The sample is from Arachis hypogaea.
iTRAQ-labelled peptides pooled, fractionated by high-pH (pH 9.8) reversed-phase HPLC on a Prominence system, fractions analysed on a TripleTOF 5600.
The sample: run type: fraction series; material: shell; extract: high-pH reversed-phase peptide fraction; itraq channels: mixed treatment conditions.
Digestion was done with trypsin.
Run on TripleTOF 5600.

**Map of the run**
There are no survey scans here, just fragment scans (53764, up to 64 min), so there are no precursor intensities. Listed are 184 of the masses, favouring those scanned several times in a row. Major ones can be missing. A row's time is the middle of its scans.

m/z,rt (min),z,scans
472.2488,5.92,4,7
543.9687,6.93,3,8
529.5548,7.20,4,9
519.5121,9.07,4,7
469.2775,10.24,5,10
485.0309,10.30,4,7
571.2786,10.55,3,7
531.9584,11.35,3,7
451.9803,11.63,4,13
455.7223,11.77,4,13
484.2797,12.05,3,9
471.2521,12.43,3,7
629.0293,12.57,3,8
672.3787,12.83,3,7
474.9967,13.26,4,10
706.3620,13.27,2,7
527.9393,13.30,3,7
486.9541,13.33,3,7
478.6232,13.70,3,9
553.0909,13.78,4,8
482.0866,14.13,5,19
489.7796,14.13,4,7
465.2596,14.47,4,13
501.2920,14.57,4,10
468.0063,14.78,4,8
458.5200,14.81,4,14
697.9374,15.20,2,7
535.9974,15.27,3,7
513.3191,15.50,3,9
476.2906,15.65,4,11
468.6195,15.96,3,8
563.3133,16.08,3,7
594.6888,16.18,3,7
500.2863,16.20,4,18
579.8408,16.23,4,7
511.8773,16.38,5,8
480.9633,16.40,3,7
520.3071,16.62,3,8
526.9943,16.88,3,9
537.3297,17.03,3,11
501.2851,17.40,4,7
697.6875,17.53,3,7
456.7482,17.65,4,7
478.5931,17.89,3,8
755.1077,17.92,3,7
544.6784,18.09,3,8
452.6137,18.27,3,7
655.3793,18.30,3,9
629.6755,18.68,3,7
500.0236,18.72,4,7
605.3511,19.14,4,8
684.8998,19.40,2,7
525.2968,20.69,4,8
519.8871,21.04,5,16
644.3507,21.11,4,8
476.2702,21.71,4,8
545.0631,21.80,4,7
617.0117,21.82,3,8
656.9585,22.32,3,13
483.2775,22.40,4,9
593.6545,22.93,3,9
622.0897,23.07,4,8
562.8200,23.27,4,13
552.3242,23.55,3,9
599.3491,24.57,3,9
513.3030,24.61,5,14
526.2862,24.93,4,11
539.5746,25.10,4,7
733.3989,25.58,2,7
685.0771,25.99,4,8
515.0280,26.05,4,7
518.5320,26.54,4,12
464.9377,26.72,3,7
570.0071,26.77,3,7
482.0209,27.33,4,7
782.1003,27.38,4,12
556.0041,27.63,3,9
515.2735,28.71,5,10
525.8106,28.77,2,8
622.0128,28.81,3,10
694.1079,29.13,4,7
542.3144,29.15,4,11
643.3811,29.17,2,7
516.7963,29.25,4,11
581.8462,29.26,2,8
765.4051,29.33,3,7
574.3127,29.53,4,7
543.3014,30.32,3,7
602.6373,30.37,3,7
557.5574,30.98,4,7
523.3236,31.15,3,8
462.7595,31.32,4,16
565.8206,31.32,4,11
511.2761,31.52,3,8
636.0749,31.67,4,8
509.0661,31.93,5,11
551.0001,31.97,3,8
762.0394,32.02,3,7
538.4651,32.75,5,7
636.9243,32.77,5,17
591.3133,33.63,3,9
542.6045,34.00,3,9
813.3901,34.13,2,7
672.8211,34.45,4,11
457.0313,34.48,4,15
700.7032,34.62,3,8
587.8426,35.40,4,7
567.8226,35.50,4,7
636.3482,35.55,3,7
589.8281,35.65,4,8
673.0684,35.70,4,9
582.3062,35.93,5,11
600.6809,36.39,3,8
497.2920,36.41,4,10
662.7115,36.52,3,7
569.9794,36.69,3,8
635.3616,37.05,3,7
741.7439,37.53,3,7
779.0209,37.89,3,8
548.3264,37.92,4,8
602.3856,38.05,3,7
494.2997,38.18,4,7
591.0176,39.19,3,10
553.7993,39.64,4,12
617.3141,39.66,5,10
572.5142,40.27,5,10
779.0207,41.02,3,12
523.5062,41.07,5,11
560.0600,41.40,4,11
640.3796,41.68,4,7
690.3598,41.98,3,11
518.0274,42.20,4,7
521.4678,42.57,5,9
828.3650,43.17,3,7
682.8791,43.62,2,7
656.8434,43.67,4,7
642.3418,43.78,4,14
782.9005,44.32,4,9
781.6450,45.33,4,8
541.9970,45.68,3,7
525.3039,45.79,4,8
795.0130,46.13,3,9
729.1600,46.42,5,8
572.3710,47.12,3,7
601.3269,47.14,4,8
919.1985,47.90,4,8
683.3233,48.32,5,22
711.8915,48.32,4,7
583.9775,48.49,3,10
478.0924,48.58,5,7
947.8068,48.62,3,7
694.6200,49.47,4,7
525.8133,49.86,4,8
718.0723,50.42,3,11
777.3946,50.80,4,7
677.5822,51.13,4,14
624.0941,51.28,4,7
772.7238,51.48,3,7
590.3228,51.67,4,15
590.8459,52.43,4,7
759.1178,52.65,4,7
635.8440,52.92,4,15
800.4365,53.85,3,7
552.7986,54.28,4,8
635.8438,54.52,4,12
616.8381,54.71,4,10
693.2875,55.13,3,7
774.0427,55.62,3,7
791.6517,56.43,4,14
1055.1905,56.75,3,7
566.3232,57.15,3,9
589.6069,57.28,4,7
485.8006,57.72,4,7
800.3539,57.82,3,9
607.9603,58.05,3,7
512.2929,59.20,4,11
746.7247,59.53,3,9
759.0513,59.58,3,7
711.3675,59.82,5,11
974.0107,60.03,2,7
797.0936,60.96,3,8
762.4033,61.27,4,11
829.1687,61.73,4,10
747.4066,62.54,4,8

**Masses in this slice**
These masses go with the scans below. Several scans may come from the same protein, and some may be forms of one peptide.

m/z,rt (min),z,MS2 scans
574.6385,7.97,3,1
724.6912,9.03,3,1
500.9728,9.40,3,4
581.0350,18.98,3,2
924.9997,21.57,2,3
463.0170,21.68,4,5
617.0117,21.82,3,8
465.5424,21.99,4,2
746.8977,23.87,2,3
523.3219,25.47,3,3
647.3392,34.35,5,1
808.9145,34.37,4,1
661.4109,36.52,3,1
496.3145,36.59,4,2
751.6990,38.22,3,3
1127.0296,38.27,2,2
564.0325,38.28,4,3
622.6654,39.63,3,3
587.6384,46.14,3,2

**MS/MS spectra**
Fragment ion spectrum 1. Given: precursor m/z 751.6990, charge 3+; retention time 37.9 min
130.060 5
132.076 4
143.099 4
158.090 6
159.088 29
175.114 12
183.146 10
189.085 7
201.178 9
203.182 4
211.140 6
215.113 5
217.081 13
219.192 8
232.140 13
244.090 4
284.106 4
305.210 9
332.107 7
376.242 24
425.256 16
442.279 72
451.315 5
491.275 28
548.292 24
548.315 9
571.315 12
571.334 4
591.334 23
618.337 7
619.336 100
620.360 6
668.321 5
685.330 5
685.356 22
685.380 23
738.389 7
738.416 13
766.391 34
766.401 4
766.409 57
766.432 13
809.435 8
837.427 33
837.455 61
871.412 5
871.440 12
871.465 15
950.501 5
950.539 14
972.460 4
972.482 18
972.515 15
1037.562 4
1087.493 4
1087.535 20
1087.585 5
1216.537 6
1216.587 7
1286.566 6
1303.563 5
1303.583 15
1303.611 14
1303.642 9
Sequence: [iTRAQ8plex]-ADGAFAISEDTWNEPLGR (prob. 0.99)
Peak labels: y1-NH3 = 158.090; internal-SE-CO = 189.085; y2-NH3 = 215.113; internal-SE = 217.081; y2 = 232.140; internal-NE = 244.090; intact tag = 305.210; internal-SED = 332.107; y4-NH3 = 425.256; y4 = 442.279; b2 = 491.275; b3 = 548.292; y5 = 571.315; a4 = 591.334; b4 = 619.336; y6 = 685.356; b5 = 766.401; b6 = 837.427; y7 = 871.440; b7 = 950.539; y8 = 972.482; b8 = 1037.562; y9 = 1087.535; y10 = 1216.537; y11-NH3 = 1286.566; y11 = 1303.583

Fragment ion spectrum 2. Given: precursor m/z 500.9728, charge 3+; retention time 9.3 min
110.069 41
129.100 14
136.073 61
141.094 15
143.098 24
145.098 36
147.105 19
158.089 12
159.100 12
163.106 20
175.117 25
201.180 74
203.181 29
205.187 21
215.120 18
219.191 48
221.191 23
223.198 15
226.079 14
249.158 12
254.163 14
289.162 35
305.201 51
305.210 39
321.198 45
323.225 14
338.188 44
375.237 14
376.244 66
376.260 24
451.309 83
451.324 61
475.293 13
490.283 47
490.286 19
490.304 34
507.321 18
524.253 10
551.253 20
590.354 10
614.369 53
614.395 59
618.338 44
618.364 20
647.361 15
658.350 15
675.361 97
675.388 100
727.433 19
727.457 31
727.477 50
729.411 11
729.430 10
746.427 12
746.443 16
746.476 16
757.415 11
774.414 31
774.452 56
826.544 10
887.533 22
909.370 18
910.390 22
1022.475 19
Sequence: [iTRAQ8plex]-ANQGVLYK[iTRAQ8plex] (prob. 0.99)
Peak labels: imm Y = 136.073; b1 = 376.244; y1 = 451.324; b2 = 490.286; a3 = 590.354; y2 = 614.395; b3 = 618.364; b4-NH3 = 658.350; b4 = 675.361; y3 = 727.457; b5-NH3 = 757.415; b5 = 774.452; y4 = 826.544; b6 = 887.533

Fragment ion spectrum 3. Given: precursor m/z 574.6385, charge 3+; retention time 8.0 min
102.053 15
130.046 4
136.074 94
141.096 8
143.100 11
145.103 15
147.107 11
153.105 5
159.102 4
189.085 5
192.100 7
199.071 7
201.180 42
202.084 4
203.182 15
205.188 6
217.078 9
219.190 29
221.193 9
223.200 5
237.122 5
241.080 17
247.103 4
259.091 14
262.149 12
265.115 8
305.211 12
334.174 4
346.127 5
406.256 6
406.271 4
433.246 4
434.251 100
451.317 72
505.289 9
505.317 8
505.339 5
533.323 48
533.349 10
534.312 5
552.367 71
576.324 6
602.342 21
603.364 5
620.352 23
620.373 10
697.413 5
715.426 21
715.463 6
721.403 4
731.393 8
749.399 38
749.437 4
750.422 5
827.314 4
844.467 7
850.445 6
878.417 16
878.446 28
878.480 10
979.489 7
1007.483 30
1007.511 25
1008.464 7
Sequence: [iTRAQ8plex]-EVSEEEYTK[iTRAQ8plex] (prob. 0.99)
Peak labels: imm Y = 136.074; internal-EE-H2O = 241.080; internal-EE = 259.091; intact tag = 305.211; internal-SEE = 346.127; a1 = 406.256; b1 = 434.251; y1 = 451.317; b2 = 533.323; y2 = 552.367; b3-H2O = 602.342; b3 = 620.352; y3-H2O = 697.413; y3 = 715.426; a4 = 721.403; b4-H2O = 731.393; b4 = 749.399; y4 = 844.467; a5 = 850.445; b5 = 878.446; a6 = 979.489; b6 = 1007.483

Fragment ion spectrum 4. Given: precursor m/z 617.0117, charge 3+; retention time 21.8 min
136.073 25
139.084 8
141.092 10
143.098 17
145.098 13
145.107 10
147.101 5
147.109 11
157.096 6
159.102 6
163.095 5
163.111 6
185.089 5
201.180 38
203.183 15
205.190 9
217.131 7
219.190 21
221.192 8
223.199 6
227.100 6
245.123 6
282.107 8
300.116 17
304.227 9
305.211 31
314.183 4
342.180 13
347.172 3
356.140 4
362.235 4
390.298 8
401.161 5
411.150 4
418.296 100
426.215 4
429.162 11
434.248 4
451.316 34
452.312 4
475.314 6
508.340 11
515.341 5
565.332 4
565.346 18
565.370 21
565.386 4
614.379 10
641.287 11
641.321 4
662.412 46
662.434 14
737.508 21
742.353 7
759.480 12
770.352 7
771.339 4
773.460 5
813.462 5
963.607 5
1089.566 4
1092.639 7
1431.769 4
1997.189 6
Sequence: [iTRAQ8plex]-LPPFPSDEPGGK[iTRAQ8plex] (prob. 0.99)
Peak labels: internal-PSD-H2O = 282.107; internal-PSD = 300.116; intact tag = 305.211; internal-PPF = 342.180; a1 = 390.298; b1 = 418.296; internal-PSDE = 429.162; y1 = 451.316; y2 = 508.340; b2 = 515.341; y3 = 565.370; y4 = 662.412; b4 = 759.480; y5-H2O = 773.460; y11 = 1431.769

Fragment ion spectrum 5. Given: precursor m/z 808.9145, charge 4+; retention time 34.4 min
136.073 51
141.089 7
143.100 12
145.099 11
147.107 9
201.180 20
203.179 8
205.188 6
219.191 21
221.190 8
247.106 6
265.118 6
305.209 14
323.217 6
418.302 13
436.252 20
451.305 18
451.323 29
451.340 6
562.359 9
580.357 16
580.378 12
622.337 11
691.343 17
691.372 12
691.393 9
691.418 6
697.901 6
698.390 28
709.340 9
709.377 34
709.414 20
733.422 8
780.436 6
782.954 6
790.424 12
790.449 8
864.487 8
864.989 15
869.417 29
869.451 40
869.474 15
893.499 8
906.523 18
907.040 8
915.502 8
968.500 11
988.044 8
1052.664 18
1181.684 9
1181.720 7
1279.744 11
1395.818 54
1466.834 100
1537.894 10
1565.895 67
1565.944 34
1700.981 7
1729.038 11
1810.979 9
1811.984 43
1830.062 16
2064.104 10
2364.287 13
Sequence: [iTRAQ8plex]-LK[iTRAQ8plex]SDEVDAVYTYASNVC[Carbamidomethyl]EEK[iTRAQ8plex] (prob. 0.99)
Peak labels: imm Y = 136.073; internal-YT = 265.118; b1 = 418.302; y1 = 451.323; y2-H2O = 562.359; y2 = 580.357; y3-H2O = 691.393; b7++ = 698.390; y3 = 709.414; b10++ = 864.989; y4 = 869.451; b11++ = 915.502; y5 = 968.500; b12-H2O++ = 988.044; b4 = 1052.664; b5 = 1181.684; b7 = 1395.818; b8 = 1466.834; b9 = 1565.895; b11-H2O = 1811.984; b13 = 2064.104; b16 = 2364.287

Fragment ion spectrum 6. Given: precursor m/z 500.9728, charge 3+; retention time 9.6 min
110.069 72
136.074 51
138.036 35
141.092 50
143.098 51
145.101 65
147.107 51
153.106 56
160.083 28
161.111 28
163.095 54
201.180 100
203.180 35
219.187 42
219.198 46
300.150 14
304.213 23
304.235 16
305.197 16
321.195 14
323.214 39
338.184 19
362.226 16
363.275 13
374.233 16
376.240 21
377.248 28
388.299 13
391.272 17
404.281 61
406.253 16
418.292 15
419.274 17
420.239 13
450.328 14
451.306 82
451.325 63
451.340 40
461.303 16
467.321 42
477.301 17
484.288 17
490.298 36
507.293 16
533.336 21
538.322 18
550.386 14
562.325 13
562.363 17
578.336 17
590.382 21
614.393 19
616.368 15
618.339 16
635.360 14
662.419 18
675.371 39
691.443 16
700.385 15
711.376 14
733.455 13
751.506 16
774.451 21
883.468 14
Same precursor as scan 2 and at about the same time. Recurring here: that scan's b2, b4, b5, y1 and y2.
Sequence: [iTRAQ8plex]-ANQGVLYK[iTRAQ8plex] (prob. 0.90)
Peak labels: imm Y = 136.074; y1 = 451.325; b2 = 490.298; y2 = 614.393; b4 = 675.371; b5 = 774.451

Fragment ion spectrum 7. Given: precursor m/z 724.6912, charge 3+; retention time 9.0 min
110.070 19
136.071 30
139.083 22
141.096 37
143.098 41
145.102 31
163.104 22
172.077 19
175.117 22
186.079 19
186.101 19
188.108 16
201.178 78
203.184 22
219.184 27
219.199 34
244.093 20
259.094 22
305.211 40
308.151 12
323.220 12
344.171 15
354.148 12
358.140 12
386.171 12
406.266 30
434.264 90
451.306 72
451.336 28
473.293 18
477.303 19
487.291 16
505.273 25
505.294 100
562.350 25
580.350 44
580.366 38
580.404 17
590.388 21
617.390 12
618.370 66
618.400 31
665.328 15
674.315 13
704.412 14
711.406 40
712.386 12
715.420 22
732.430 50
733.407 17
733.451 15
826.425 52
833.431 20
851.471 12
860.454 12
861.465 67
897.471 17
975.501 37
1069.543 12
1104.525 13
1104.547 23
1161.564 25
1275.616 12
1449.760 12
Sequence: [iTRAQ8plex]-EALNENEGNADMEK[iTRAQ8plex] (prob. 0.99)
Peak labels: internal-NEN = 358.140; a1 = 406.266; a2 = 477.303; b2-H2O = 487.291; b2 = 505.294; y2-H2O = 562.350; y2 = 580.366; a3 = 590.388; b3 = 618.370; y3 = 711.406; b4 = 732.430; y4 = 826.425; b5 = 861.465; y5 = 897.471; b6 = 975.501; b7 = 1104.547; b8 = 1161.564; b9 = 1275.616

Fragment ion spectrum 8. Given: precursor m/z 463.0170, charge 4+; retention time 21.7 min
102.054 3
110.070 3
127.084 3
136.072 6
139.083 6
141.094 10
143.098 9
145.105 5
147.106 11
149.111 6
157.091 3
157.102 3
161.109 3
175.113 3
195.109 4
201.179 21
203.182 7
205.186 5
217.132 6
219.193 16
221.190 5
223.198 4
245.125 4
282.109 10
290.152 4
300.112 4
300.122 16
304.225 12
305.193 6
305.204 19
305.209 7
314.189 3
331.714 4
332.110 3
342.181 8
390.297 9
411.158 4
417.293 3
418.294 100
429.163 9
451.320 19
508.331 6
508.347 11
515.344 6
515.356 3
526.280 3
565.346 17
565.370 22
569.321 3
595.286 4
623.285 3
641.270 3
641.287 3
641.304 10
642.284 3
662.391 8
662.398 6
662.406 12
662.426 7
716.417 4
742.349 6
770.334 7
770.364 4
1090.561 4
The same neutral mass as scan 4, at another charge and at about the same time. Recurring here: scan 4's b1, b2, y1, y2, y3 and y4.
Sequence: [iTRAQ8plex]-LPPFPSDEPGGK[iTRAQ8plex] (prob. 0.99)
Peak labels: imm E = 102.054; y4++ = 331.714; internal-SDE = 332.110; internal-PPF = 342.181; a1 = 390.297; b1 = 418.294; internal-PSDE = 429.163; y1 = 451.320; y2 = 508.347; b2 = 515.344; y3 = 565.370; y4 = 662.406; y8 = 1090.561

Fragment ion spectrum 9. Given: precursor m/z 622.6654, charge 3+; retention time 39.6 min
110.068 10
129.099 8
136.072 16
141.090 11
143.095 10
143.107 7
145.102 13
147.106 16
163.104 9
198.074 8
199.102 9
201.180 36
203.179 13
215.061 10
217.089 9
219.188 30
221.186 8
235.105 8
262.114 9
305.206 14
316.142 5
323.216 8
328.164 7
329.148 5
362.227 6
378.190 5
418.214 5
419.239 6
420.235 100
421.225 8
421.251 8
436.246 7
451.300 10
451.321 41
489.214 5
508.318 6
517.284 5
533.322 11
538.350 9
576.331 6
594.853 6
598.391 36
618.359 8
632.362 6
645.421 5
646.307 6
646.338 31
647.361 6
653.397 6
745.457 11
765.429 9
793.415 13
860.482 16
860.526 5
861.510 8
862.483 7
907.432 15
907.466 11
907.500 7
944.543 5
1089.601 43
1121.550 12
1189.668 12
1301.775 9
Sequence: [iTRAQ8plex]-DPEFNVDFFK[iTRAQ8plex] (prob. 0.99)
Peak labels: internal-NVD = 329.148; b1 = 420.235; y1 = 451.321; b2 = 517.284; y2 = 598.391; b3 = 646.338; y3 = 745.457; b4 = 793.415; y4 = 860.482; b5 = 907.432; b7 = 1121.550

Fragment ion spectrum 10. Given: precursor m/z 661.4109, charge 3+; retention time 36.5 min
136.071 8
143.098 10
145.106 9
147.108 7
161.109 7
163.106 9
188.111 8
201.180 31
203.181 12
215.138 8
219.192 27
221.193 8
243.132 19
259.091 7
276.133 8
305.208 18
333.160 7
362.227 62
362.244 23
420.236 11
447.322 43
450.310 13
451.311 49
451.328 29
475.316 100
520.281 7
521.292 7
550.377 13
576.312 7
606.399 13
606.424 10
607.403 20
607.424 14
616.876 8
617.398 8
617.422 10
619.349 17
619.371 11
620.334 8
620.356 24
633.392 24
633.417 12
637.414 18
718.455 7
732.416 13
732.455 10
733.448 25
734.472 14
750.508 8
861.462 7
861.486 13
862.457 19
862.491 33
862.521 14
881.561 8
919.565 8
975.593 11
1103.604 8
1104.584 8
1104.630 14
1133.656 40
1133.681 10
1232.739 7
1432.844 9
Sequence: [iTRAQ8plex]-RPTLFVDVLSVK[iTRAQ8plex] (prob. 0.99)
Peak labels: y1 = 451.311; y2 = 550.377; b8++ = 616.876; y3 = 637.414; y4 = 750.508; b5 = 919.565; b7 = 1133.656; b8 = 1232.739; b10 = 1432.844

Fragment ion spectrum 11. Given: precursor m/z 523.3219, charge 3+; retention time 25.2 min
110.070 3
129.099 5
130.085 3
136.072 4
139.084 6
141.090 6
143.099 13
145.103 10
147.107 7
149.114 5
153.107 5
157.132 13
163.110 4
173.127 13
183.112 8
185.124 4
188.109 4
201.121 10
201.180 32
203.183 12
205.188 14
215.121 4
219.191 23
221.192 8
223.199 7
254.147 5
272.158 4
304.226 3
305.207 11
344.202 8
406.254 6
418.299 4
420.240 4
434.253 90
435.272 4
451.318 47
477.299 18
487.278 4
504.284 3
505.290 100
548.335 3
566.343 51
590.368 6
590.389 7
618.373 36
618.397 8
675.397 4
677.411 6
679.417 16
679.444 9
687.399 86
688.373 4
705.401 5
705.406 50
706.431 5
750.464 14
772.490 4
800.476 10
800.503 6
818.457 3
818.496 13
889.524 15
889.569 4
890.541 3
Sequence: [iTRAQ8plex]-EAISLALDK[iTRAQ8plex] (prob. 0.99)
Peak labels: internal-IS-CO = 173.127; internal-IS-H2O = 183.112; internal-IS = 201.121; internal-AIS-H2O = 254.147; internal-AIS = 272.158; a1 = 406.254; b1 = 434.253; y1 = 451.318; a2 = 477.299; b2-H2O = 487.278; b2 = 505.290; y2-H2O = 548.335; y2 = 566.343; b3 = 618.373; a4 = 677.411; b4-H2O = 687.399; b4 = 705.406; y4 = 750.464; b5-H2O = 800.476; b5 = 818.496; b6 = 889.524

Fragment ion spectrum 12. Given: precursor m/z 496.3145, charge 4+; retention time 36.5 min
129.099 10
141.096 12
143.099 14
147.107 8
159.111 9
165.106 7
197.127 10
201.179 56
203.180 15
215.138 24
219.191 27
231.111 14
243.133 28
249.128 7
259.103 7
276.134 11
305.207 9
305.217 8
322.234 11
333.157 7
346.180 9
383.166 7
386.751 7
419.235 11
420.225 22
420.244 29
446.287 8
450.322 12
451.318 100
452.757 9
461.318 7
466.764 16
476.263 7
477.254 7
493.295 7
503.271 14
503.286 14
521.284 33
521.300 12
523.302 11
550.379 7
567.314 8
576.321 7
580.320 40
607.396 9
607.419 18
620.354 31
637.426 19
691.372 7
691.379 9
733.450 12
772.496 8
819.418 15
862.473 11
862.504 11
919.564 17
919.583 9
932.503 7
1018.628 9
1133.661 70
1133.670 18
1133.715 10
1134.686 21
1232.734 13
Same neutral mass as scan 10, at another charge and at about the same time. The peaks in common include that scan's b5, b7, b8, y1, y2 and y3.
Sequence: [iTRAQ8plex]-RPTLFVDVLSVK[iTRAQ8plex] (prob. 0.99)
Peak labels: b4++ = 386.751; y1 = 451.318; b1 = 461.318; y2 = 550.379; y3 = 637.426; b4 = 772.496; b5 = 919.564; b6 = 1018.628; b7 = 1133.661; b8 = 1232.734

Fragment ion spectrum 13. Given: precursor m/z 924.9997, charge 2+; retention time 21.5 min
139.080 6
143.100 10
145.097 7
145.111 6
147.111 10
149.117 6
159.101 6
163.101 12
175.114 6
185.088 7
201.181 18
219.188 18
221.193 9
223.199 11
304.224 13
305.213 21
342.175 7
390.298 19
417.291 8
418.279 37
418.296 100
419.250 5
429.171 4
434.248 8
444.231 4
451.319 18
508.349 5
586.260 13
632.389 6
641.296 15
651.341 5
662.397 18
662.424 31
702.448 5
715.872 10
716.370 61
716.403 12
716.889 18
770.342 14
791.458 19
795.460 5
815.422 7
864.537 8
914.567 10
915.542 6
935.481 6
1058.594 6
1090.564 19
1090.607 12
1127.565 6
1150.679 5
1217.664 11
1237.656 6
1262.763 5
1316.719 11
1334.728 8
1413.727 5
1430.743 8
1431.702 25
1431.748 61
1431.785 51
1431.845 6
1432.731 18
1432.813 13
The same neutral mass as scan 4, in a different charge state and at about the same time. Shared peaks include that scan's b1, y1, y2, y4 and y11.
Sequence: [iTRAQ8plex]-LPPFPSDEPGGK[iTRAQ8plex] (prob. 0.98)
Peak labels: intact tag = 305.213; a1 = 390.298; b1 = 418.296; y1 = 451.319; y2 = 508.349; internal-PPFPSD = 641.296; y4 = 662.424; y11++ = 716.370; y5 = 791.458; b7 = 1058.594; y8 = 1090.564; y9 = 1237.656; y11-H2O = 1413.727; y11 = 1431.748

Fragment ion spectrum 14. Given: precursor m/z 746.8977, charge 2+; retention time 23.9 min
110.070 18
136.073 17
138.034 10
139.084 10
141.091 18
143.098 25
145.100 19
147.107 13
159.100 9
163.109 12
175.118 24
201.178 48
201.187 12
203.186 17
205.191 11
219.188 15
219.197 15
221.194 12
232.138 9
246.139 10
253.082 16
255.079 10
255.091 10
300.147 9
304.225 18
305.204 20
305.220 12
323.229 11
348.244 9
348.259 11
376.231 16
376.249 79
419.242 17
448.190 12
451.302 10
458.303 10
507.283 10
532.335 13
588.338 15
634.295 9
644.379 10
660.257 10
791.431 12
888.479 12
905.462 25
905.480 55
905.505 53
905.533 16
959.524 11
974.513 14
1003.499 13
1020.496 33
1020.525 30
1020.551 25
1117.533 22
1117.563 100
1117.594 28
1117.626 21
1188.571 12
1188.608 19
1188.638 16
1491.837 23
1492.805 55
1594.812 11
Sequence: [iTRAQ8plex]-APN[Deamidated]NFGEIIGR (prob. 0.99)
Peak labels: y1 = 175.118; y2 = 232.138; a1 = 348.259; b1 = 376.249; y4 = 458.303; b3 = 588.338; y6 = 644.379; internal-PN[Deamidated]NFGE = 660.257; y7 = 791.431; y8 = 905.480; y9-NH3 = 1003.499; y9 = 1020.525; y10 = 1117.563; precursor = 1492.805

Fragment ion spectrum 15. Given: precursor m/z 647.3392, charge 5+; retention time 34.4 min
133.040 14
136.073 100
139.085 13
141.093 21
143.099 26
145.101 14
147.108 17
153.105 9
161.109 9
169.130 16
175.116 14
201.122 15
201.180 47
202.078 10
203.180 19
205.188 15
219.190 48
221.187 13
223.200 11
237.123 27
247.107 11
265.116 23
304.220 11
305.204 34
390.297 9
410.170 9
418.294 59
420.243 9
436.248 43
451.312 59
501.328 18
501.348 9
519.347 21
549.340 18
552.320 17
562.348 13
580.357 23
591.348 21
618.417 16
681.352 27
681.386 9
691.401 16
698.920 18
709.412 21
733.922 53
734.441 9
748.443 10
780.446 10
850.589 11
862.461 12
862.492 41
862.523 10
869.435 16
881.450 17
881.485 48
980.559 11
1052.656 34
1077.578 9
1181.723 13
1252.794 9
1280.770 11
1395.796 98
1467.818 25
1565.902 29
Same neutral mass as scan 5, at another charge and at about the same time. Recurring here: scan 5's b1, b4, b7, b9, y1, y2, y3 and y4.
Sequence: [iTRAQ8plex]-LK[iTRAQ8plex]SDEVDAVYTYASNVC[Carbamidomethyl]EEK[iTRAQ8plex] (prob. 0.99)
Peak labels: imm Y = 136.073; a1 = 390.297; b1 = 418.294; y1 = 451.312; y2-H2O = 562.348; y2 = 580.357; b5++ = 591.348; y3-H2O = 691.401; y3 = 709.412; b8++ = 733.922; b2 = 850.589; y4 = 869.435; b4 = 1052.656; b6 = 1280.770; b7 = 1395.796; b9 = 1565.902

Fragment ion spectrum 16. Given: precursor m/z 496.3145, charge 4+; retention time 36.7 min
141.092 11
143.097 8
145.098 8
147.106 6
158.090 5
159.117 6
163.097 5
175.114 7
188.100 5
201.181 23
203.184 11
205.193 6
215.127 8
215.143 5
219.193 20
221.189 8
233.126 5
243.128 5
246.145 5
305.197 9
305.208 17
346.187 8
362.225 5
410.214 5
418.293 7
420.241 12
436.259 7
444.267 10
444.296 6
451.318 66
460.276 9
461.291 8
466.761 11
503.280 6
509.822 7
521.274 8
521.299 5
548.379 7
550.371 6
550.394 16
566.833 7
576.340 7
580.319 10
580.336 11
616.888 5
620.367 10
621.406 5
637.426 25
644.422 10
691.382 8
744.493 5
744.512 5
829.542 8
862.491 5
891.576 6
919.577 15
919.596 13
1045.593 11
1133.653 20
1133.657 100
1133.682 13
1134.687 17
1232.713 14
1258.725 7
The same precursor as scan 12 and at about the same time. Shared peaks include that scan's b5, b7, b8, y1 and y3.
Sequence: [iTRAQ8plex]-RPTLFVDVLSVK[iTRAQ8plex] (prob. 0.99)
Peak labels: y1 = 451.318; b6++ = 509.822; y2 = 550.394; y3 = 637.426; a5 = 891.576; b5 = 919.577; b7 = 1133.657; b8 = 1232.713

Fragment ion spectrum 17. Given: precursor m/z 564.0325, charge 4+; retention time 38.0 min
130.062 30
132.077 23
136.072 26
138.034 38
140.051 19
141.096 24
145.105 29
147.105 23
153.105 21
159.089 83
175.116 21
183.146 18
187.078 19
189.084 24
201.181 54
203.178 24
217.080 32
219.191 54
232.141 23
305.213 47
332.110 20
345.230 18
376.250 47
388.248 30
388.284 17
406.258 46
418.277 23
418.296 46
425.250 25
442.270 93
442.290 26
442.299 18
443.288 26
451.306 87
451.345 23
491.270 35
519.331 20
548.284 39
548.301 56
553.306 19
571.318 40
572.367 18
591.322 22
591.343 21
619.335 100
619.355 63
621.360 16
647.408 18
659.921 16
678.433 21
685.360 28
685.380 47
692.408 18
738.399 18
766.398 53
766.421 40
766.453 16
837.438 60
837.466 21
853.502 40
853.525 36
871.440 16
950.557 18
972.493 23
Same neutral mass as scan 1, at another charge and at about the same time. Recurring here: scan 1's b5, b6, y2, y4, y5, y6, y7 and y8.
Sequence: [iTRAQ8plex]-ADGAFAISEDTWNEPLGR (prob. 0.99)
Peak labels: imm W = 159.089; y1 = 175.116; y2 = 232.141; intact tag = 305.213; internal-SED = 332.110; y3 = 345.230; b1 = 376.250; y4-NH3 = 425.250; y4 = 442.270; b2 = 491.270; b3 = 548.301; y5-H2O = 553.306; y5 = 571.318; a4 = 591.343; b4 = 619.335; y6 = 685.360; b5 = 766.398; b6 = 837.438; y7 = 871.440; y8 = 972.493

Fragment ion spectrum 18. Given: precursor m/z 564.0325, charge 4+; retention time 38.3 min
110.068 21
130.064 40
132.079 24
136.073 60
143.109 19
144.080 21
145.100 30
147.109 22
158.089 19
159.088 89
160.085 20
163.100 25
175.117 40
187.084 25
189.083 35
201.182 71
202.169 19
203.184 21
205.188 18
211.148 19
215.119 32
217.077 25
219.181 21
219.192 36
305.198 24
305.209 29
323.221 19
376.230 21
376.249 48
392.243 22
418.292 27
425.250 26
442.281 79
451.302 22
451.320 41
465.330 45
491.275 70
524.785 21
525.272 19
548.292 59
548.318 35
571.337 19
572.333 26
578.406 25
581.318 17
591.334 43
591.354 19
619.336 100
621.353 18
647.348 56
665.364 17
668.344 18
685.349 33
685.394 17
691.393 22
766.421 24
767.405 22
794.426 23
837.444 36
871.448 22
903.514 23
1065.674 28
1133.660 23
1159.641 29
Same precursor as scan 17 and at about the same time. Recurring here: that scan's b1, b2, b3, b4, b6, y1, y4 and y7.
Sequence: [iTRAQ8plex]-ADGAFAISEDTWNEPLGR (prob. 0.90)
Peak labels: y1 = 175.117; b1 = 376.249; y4-NH3 = 425.250; y4 = 442.281; b2 = 491.275; b3 = 548.292; b4 = 619.336; y6-NH3 = 668.344; b6 = 837.444; y7 = 871.448

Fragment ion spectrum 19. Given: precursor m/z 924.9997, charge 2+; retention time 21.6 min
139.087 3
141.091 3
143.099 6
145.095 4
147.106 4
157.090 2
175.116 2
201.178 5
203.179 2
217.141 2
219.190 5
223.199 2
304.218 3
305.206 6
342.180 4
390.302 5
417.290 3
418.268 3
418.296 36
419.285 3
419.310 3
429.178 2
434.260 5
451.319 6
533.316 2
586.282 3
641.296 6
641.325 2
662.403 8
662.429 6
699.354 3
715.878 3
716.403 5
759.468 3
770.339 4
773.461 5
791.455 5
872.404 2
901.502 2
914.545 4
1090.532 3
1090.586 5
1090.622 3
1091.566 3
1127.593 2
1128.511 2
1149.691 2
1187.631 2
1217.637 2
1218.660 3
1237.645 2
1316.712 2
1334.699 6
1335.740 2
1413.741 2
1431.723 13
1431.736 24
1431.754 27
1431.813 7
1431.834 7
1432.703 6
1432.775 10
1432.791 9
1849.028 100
The same precursor as scan 13 and at about the same time. Shared peaks include that scan's b1, y1, y5, y8, y9 and y11.
Sequence: [iTRAQ8plex]-LPPFPSDEPGGK[iTRAQ8plex] (prob. 0.99)
Peak labels: internal-PPF = 342.180; a1 = 390.302; b1 = 418.296; y1 = 451.319; internal-PPFPSD = 641.296; y4 = 662.403; b4 = 759.468; y5-H2O = 773.461; y5 = 791.455; y8 = 1090.586; b8 = 1187.631; y9 = 1237.645; y10 = 1334.699; y11-H2O = 1413.741; y11 = 1431.736; precursor = 1849.028

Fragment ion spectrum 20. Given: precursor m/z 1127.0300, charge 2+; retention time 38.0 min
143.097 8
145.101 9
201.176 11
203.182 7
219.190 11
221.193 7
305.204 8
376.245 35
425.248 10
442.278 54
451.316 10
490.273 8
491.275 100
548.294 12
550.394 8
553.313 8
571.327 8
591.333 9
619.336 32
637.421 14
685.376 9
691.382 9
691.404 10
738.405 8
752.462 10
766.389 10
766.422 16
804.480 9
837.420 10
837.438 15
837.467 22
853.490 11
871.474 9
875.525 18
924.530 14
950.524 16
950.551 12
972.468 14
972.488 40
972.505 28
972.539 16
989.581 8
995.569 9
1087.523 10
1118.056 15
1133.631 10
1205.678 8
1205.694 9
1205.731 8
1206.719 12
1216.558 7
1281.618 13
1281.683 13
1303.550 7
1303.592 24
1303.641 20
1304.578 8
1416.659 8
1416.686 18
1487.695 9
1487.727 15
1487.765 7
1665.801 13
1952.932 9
The same neutral mass as scan 1, at another charge and at about the same time. Shared peaks include scan 1's b6, b7, y4, y5, y8, y9, y10 and y11.
Sequence: [iTRAQ8plex]-ADGAFAISEDTWNEPLGR (prob. 0.99)
Peak labels: b1 = 376.245; y4-NH3 = 425.248; y4 = 442.278; b2 = 491.275; b3 = 548.294; y5-H2O = 553.313; y5 = 571.327; b4 = 619.336; y6 = 685.376; a5 = 738.405; b5 = 766.389; b6 = 837.438; b7 = 950.524; y8 = 972.488; y9 = 1087.523; precursor-H2O++ = 1118.056; y10 = 1216.558; b10 = 1281.618; y11 = 1303.592; y12 = 1416.686; y13 = 1487.727; b13-NH3 = 1665.801

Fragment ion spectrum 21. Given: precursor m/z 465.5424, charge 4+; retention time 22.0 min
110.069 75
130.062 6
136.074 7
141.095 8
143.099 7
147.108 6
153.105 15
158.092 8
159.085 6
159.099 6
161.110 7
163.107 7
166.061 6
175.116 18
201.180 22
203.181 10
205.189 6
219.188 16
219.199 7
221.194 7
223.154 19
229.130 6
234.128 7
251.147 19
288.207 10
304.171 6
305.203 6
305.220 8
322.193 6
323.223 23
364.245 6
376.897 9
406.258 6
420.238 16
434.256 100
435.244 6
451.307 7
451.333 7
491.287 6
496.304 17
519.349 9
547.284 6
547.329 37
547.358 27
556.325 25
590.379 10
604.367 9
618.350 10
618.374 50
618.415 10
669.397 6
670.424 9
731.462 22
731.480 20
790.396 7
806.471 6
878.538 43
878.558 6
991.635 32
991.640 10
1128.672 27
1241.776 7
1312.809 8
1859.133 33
Sequence: no peptide assigned

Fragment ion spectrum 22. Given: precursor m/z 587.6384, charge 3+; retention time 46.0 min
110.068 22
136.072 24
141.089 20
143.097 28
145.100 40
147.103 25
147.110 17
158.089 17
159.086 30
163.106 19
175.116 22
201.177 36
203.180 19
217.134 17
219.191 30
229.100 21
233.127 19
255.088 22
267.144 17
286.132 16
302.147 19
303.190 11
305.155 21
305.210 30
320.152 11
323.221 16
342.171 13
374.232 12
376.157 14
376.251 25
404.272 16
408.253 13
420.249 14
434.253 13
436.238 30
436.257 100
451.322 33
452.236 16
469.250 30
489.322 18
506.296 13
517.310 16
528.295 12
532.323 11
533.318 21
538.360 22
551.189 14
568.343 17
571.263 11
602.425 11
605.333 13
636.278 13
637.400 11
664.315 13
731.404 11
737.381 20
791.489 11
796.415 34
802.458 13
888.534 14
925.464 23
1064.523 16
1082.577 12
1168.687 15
Sequence: [iTRAQ8plex]-MPFGVENNVFFR (prob. 0.90)
Peak labels: y1 = 175.116; a1 = 408.253; b1 = 436.257; y3-NH3 = 452.236; y3 = 469.250; b2 = 533.318; y6 = 796.415; y7 = 925.464; y9-NH3 = 1064.523

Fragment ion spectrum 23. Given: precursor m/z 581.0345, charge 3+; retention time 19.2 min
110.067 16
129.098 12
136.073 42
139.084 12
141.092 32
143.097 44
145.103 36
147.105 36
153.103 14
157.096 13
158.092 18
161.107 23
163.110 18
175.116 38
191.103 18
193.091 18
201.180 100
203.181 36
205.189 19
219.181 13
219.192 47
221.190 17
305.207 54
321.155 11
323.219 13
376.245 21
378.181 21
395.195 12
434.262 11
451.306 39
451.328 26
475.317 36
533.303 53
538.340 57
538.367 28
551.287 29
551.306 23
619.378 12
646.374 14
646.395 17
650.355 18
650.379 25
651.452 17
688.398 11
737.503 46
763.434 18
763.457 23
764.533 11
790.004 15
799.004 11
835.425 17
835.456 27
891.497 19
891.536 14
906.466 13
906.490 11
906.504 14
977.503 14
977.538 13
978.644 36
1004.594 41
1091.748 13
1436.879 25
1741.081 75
Sequence: [iTRAQ8plex]-K[iTRAQ8plex]LQLVGVGYR (prob. 0.99)
Peak labels: imm Y = 136.073; y1-NH3 = 158.092; y1 = 175.116; intact tag = 305.207; y2-NH3 = 321.155; y3 = 395.195; y5 = 551.287; y6 = 650.355; b1 = 737.503; y7 = 763.434; y8 = 891.497; b3 = 978.644; precursor = 1741.081

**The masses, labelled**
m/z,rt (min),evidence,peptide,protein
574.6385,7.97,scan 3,[iTRAQ8plex]-EVSEEEYTK[iTRAQ8plex],Endoplasmin homolog (A0A445CCH7)
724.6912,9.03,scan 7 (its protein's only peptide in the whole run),[iTRAQ8plex]-EALNENEGNADMEK[iTRAQ8plex],Uncharacterized protein (A0A444X9W1) (rests on one peptide)
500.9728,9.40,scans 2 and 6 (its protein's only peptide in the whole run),[iTRAQ8plex]-ANQGVLYK[iTRAQ8plex],dihydroxy-acid dehydratase (A0A445DJW8) (rests on one peptide)
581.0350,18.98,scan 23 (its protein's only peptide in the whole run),[iTRAQ8plex]-K[iTRAQ8plex]LQLVGVGYR,Large ribosomal subunit protein uL6c (A0A445AIG8) (rests on one peptide)
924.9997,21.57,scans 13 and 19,[iTRAQ8plex]-LPPFPSDEPGGK[iTRAQ8plex],MI domain-containing protein (A0A445EN38)
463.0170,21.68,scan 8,[iTRAQ8plex]-LPPFPSDEPGGK[iTRAQ8plex],MI domain-containing protein (A0A445EN38)
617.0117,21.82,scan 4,[iTRAQ8plex]-LPPFPSDEPGGK[iTRAQ8plex],MI domain-containing protein (A0A445EN38)
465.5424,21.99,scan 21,unassigned,-
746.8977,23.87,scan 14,[iTRAQ8plex]-APN[Deamidated]NFGEIIGR,MI domain-containing protein (A0A445EN38)
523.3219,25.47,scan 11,[iTRAQ8plex]-EAISLALDK[iTRAQ8plex],MI domain-containing protein (A0A445EN38)
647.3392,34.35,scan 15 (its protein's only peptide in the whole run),[iTRAQ8plex]-LK[iTRAQ8plex]SDEVDAVYTYASNVC[Carbamidomethyl]EEK[iTRAQ8plex],MD-2-related lipid-recognition domain-containing protein (A0A445C4H6) (rests on one peptide)
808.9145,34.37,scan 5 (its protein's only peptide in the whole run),[iTRAQ8plex]-LK[iTRAQ8plex]SDEVDAVYTYASNVC[Carbamidomethyl]EEK[iTRAQ8plex],MD-2-related lipid-recognition domain-containing protein (A0A445C4H6) (rests on one peptide)
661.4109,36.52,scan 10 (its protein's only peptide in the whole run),[iTRAQ8plex]-RPTLFVDVLSVK[iTRAQ8plex],PDH (rests on one peptide)
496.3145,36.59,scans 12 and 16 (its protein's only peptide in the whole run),[iTRAQ8plex]-RPTLFVDVLSVK[iTRAQ8plex],PDH (rests on one peptide)
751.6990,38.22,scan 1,[iTRAQ8plex]-ADGAFAISEDTWNEPLGR,Endoplasmin homolog (A0A445CCH7)
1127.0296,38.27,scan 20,[iTRAQ8plex]-ADGAFAISEDTWNEPLGR,Endoplasmin homolog (A0A445CCH7)
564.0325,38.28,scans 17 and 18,[iTRAQ8plex]-ADGAFAISEDTWNEPLGR,Endoplasmin homolog (A0A445CCH7)
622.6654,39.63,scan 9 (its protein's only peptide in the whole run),[iTRAQ8plex]-DPEFNVDFFK[iTRAQ8plex],SUMO-activating enzyme subunit (A0A444XYY5) (rests on one peptide)
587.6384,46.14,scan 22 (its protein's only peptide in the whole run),[iTRAQ8plex]-MPFGVENNVFFR,Sulfotransferase domain-containing protein (A0A445ALX6) (rests on one peptide)

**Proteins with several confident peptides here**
- Scans 1, 3, 17, 18 and 20: 2 peptides of Endoplasmin homolog (Ahy_A07g034704, A0A445CCH7). These scans cover residues 228-245 and 353-361 of its 805 residues.
- Scans 4, 8, 11, 13, 14 and 19: 3 peptides of MI domain-containing protein (Ahy_A01g001384, A0A445EN38). These scans cover residues 289-300, 676-684 and 731-741 of its 801 residues.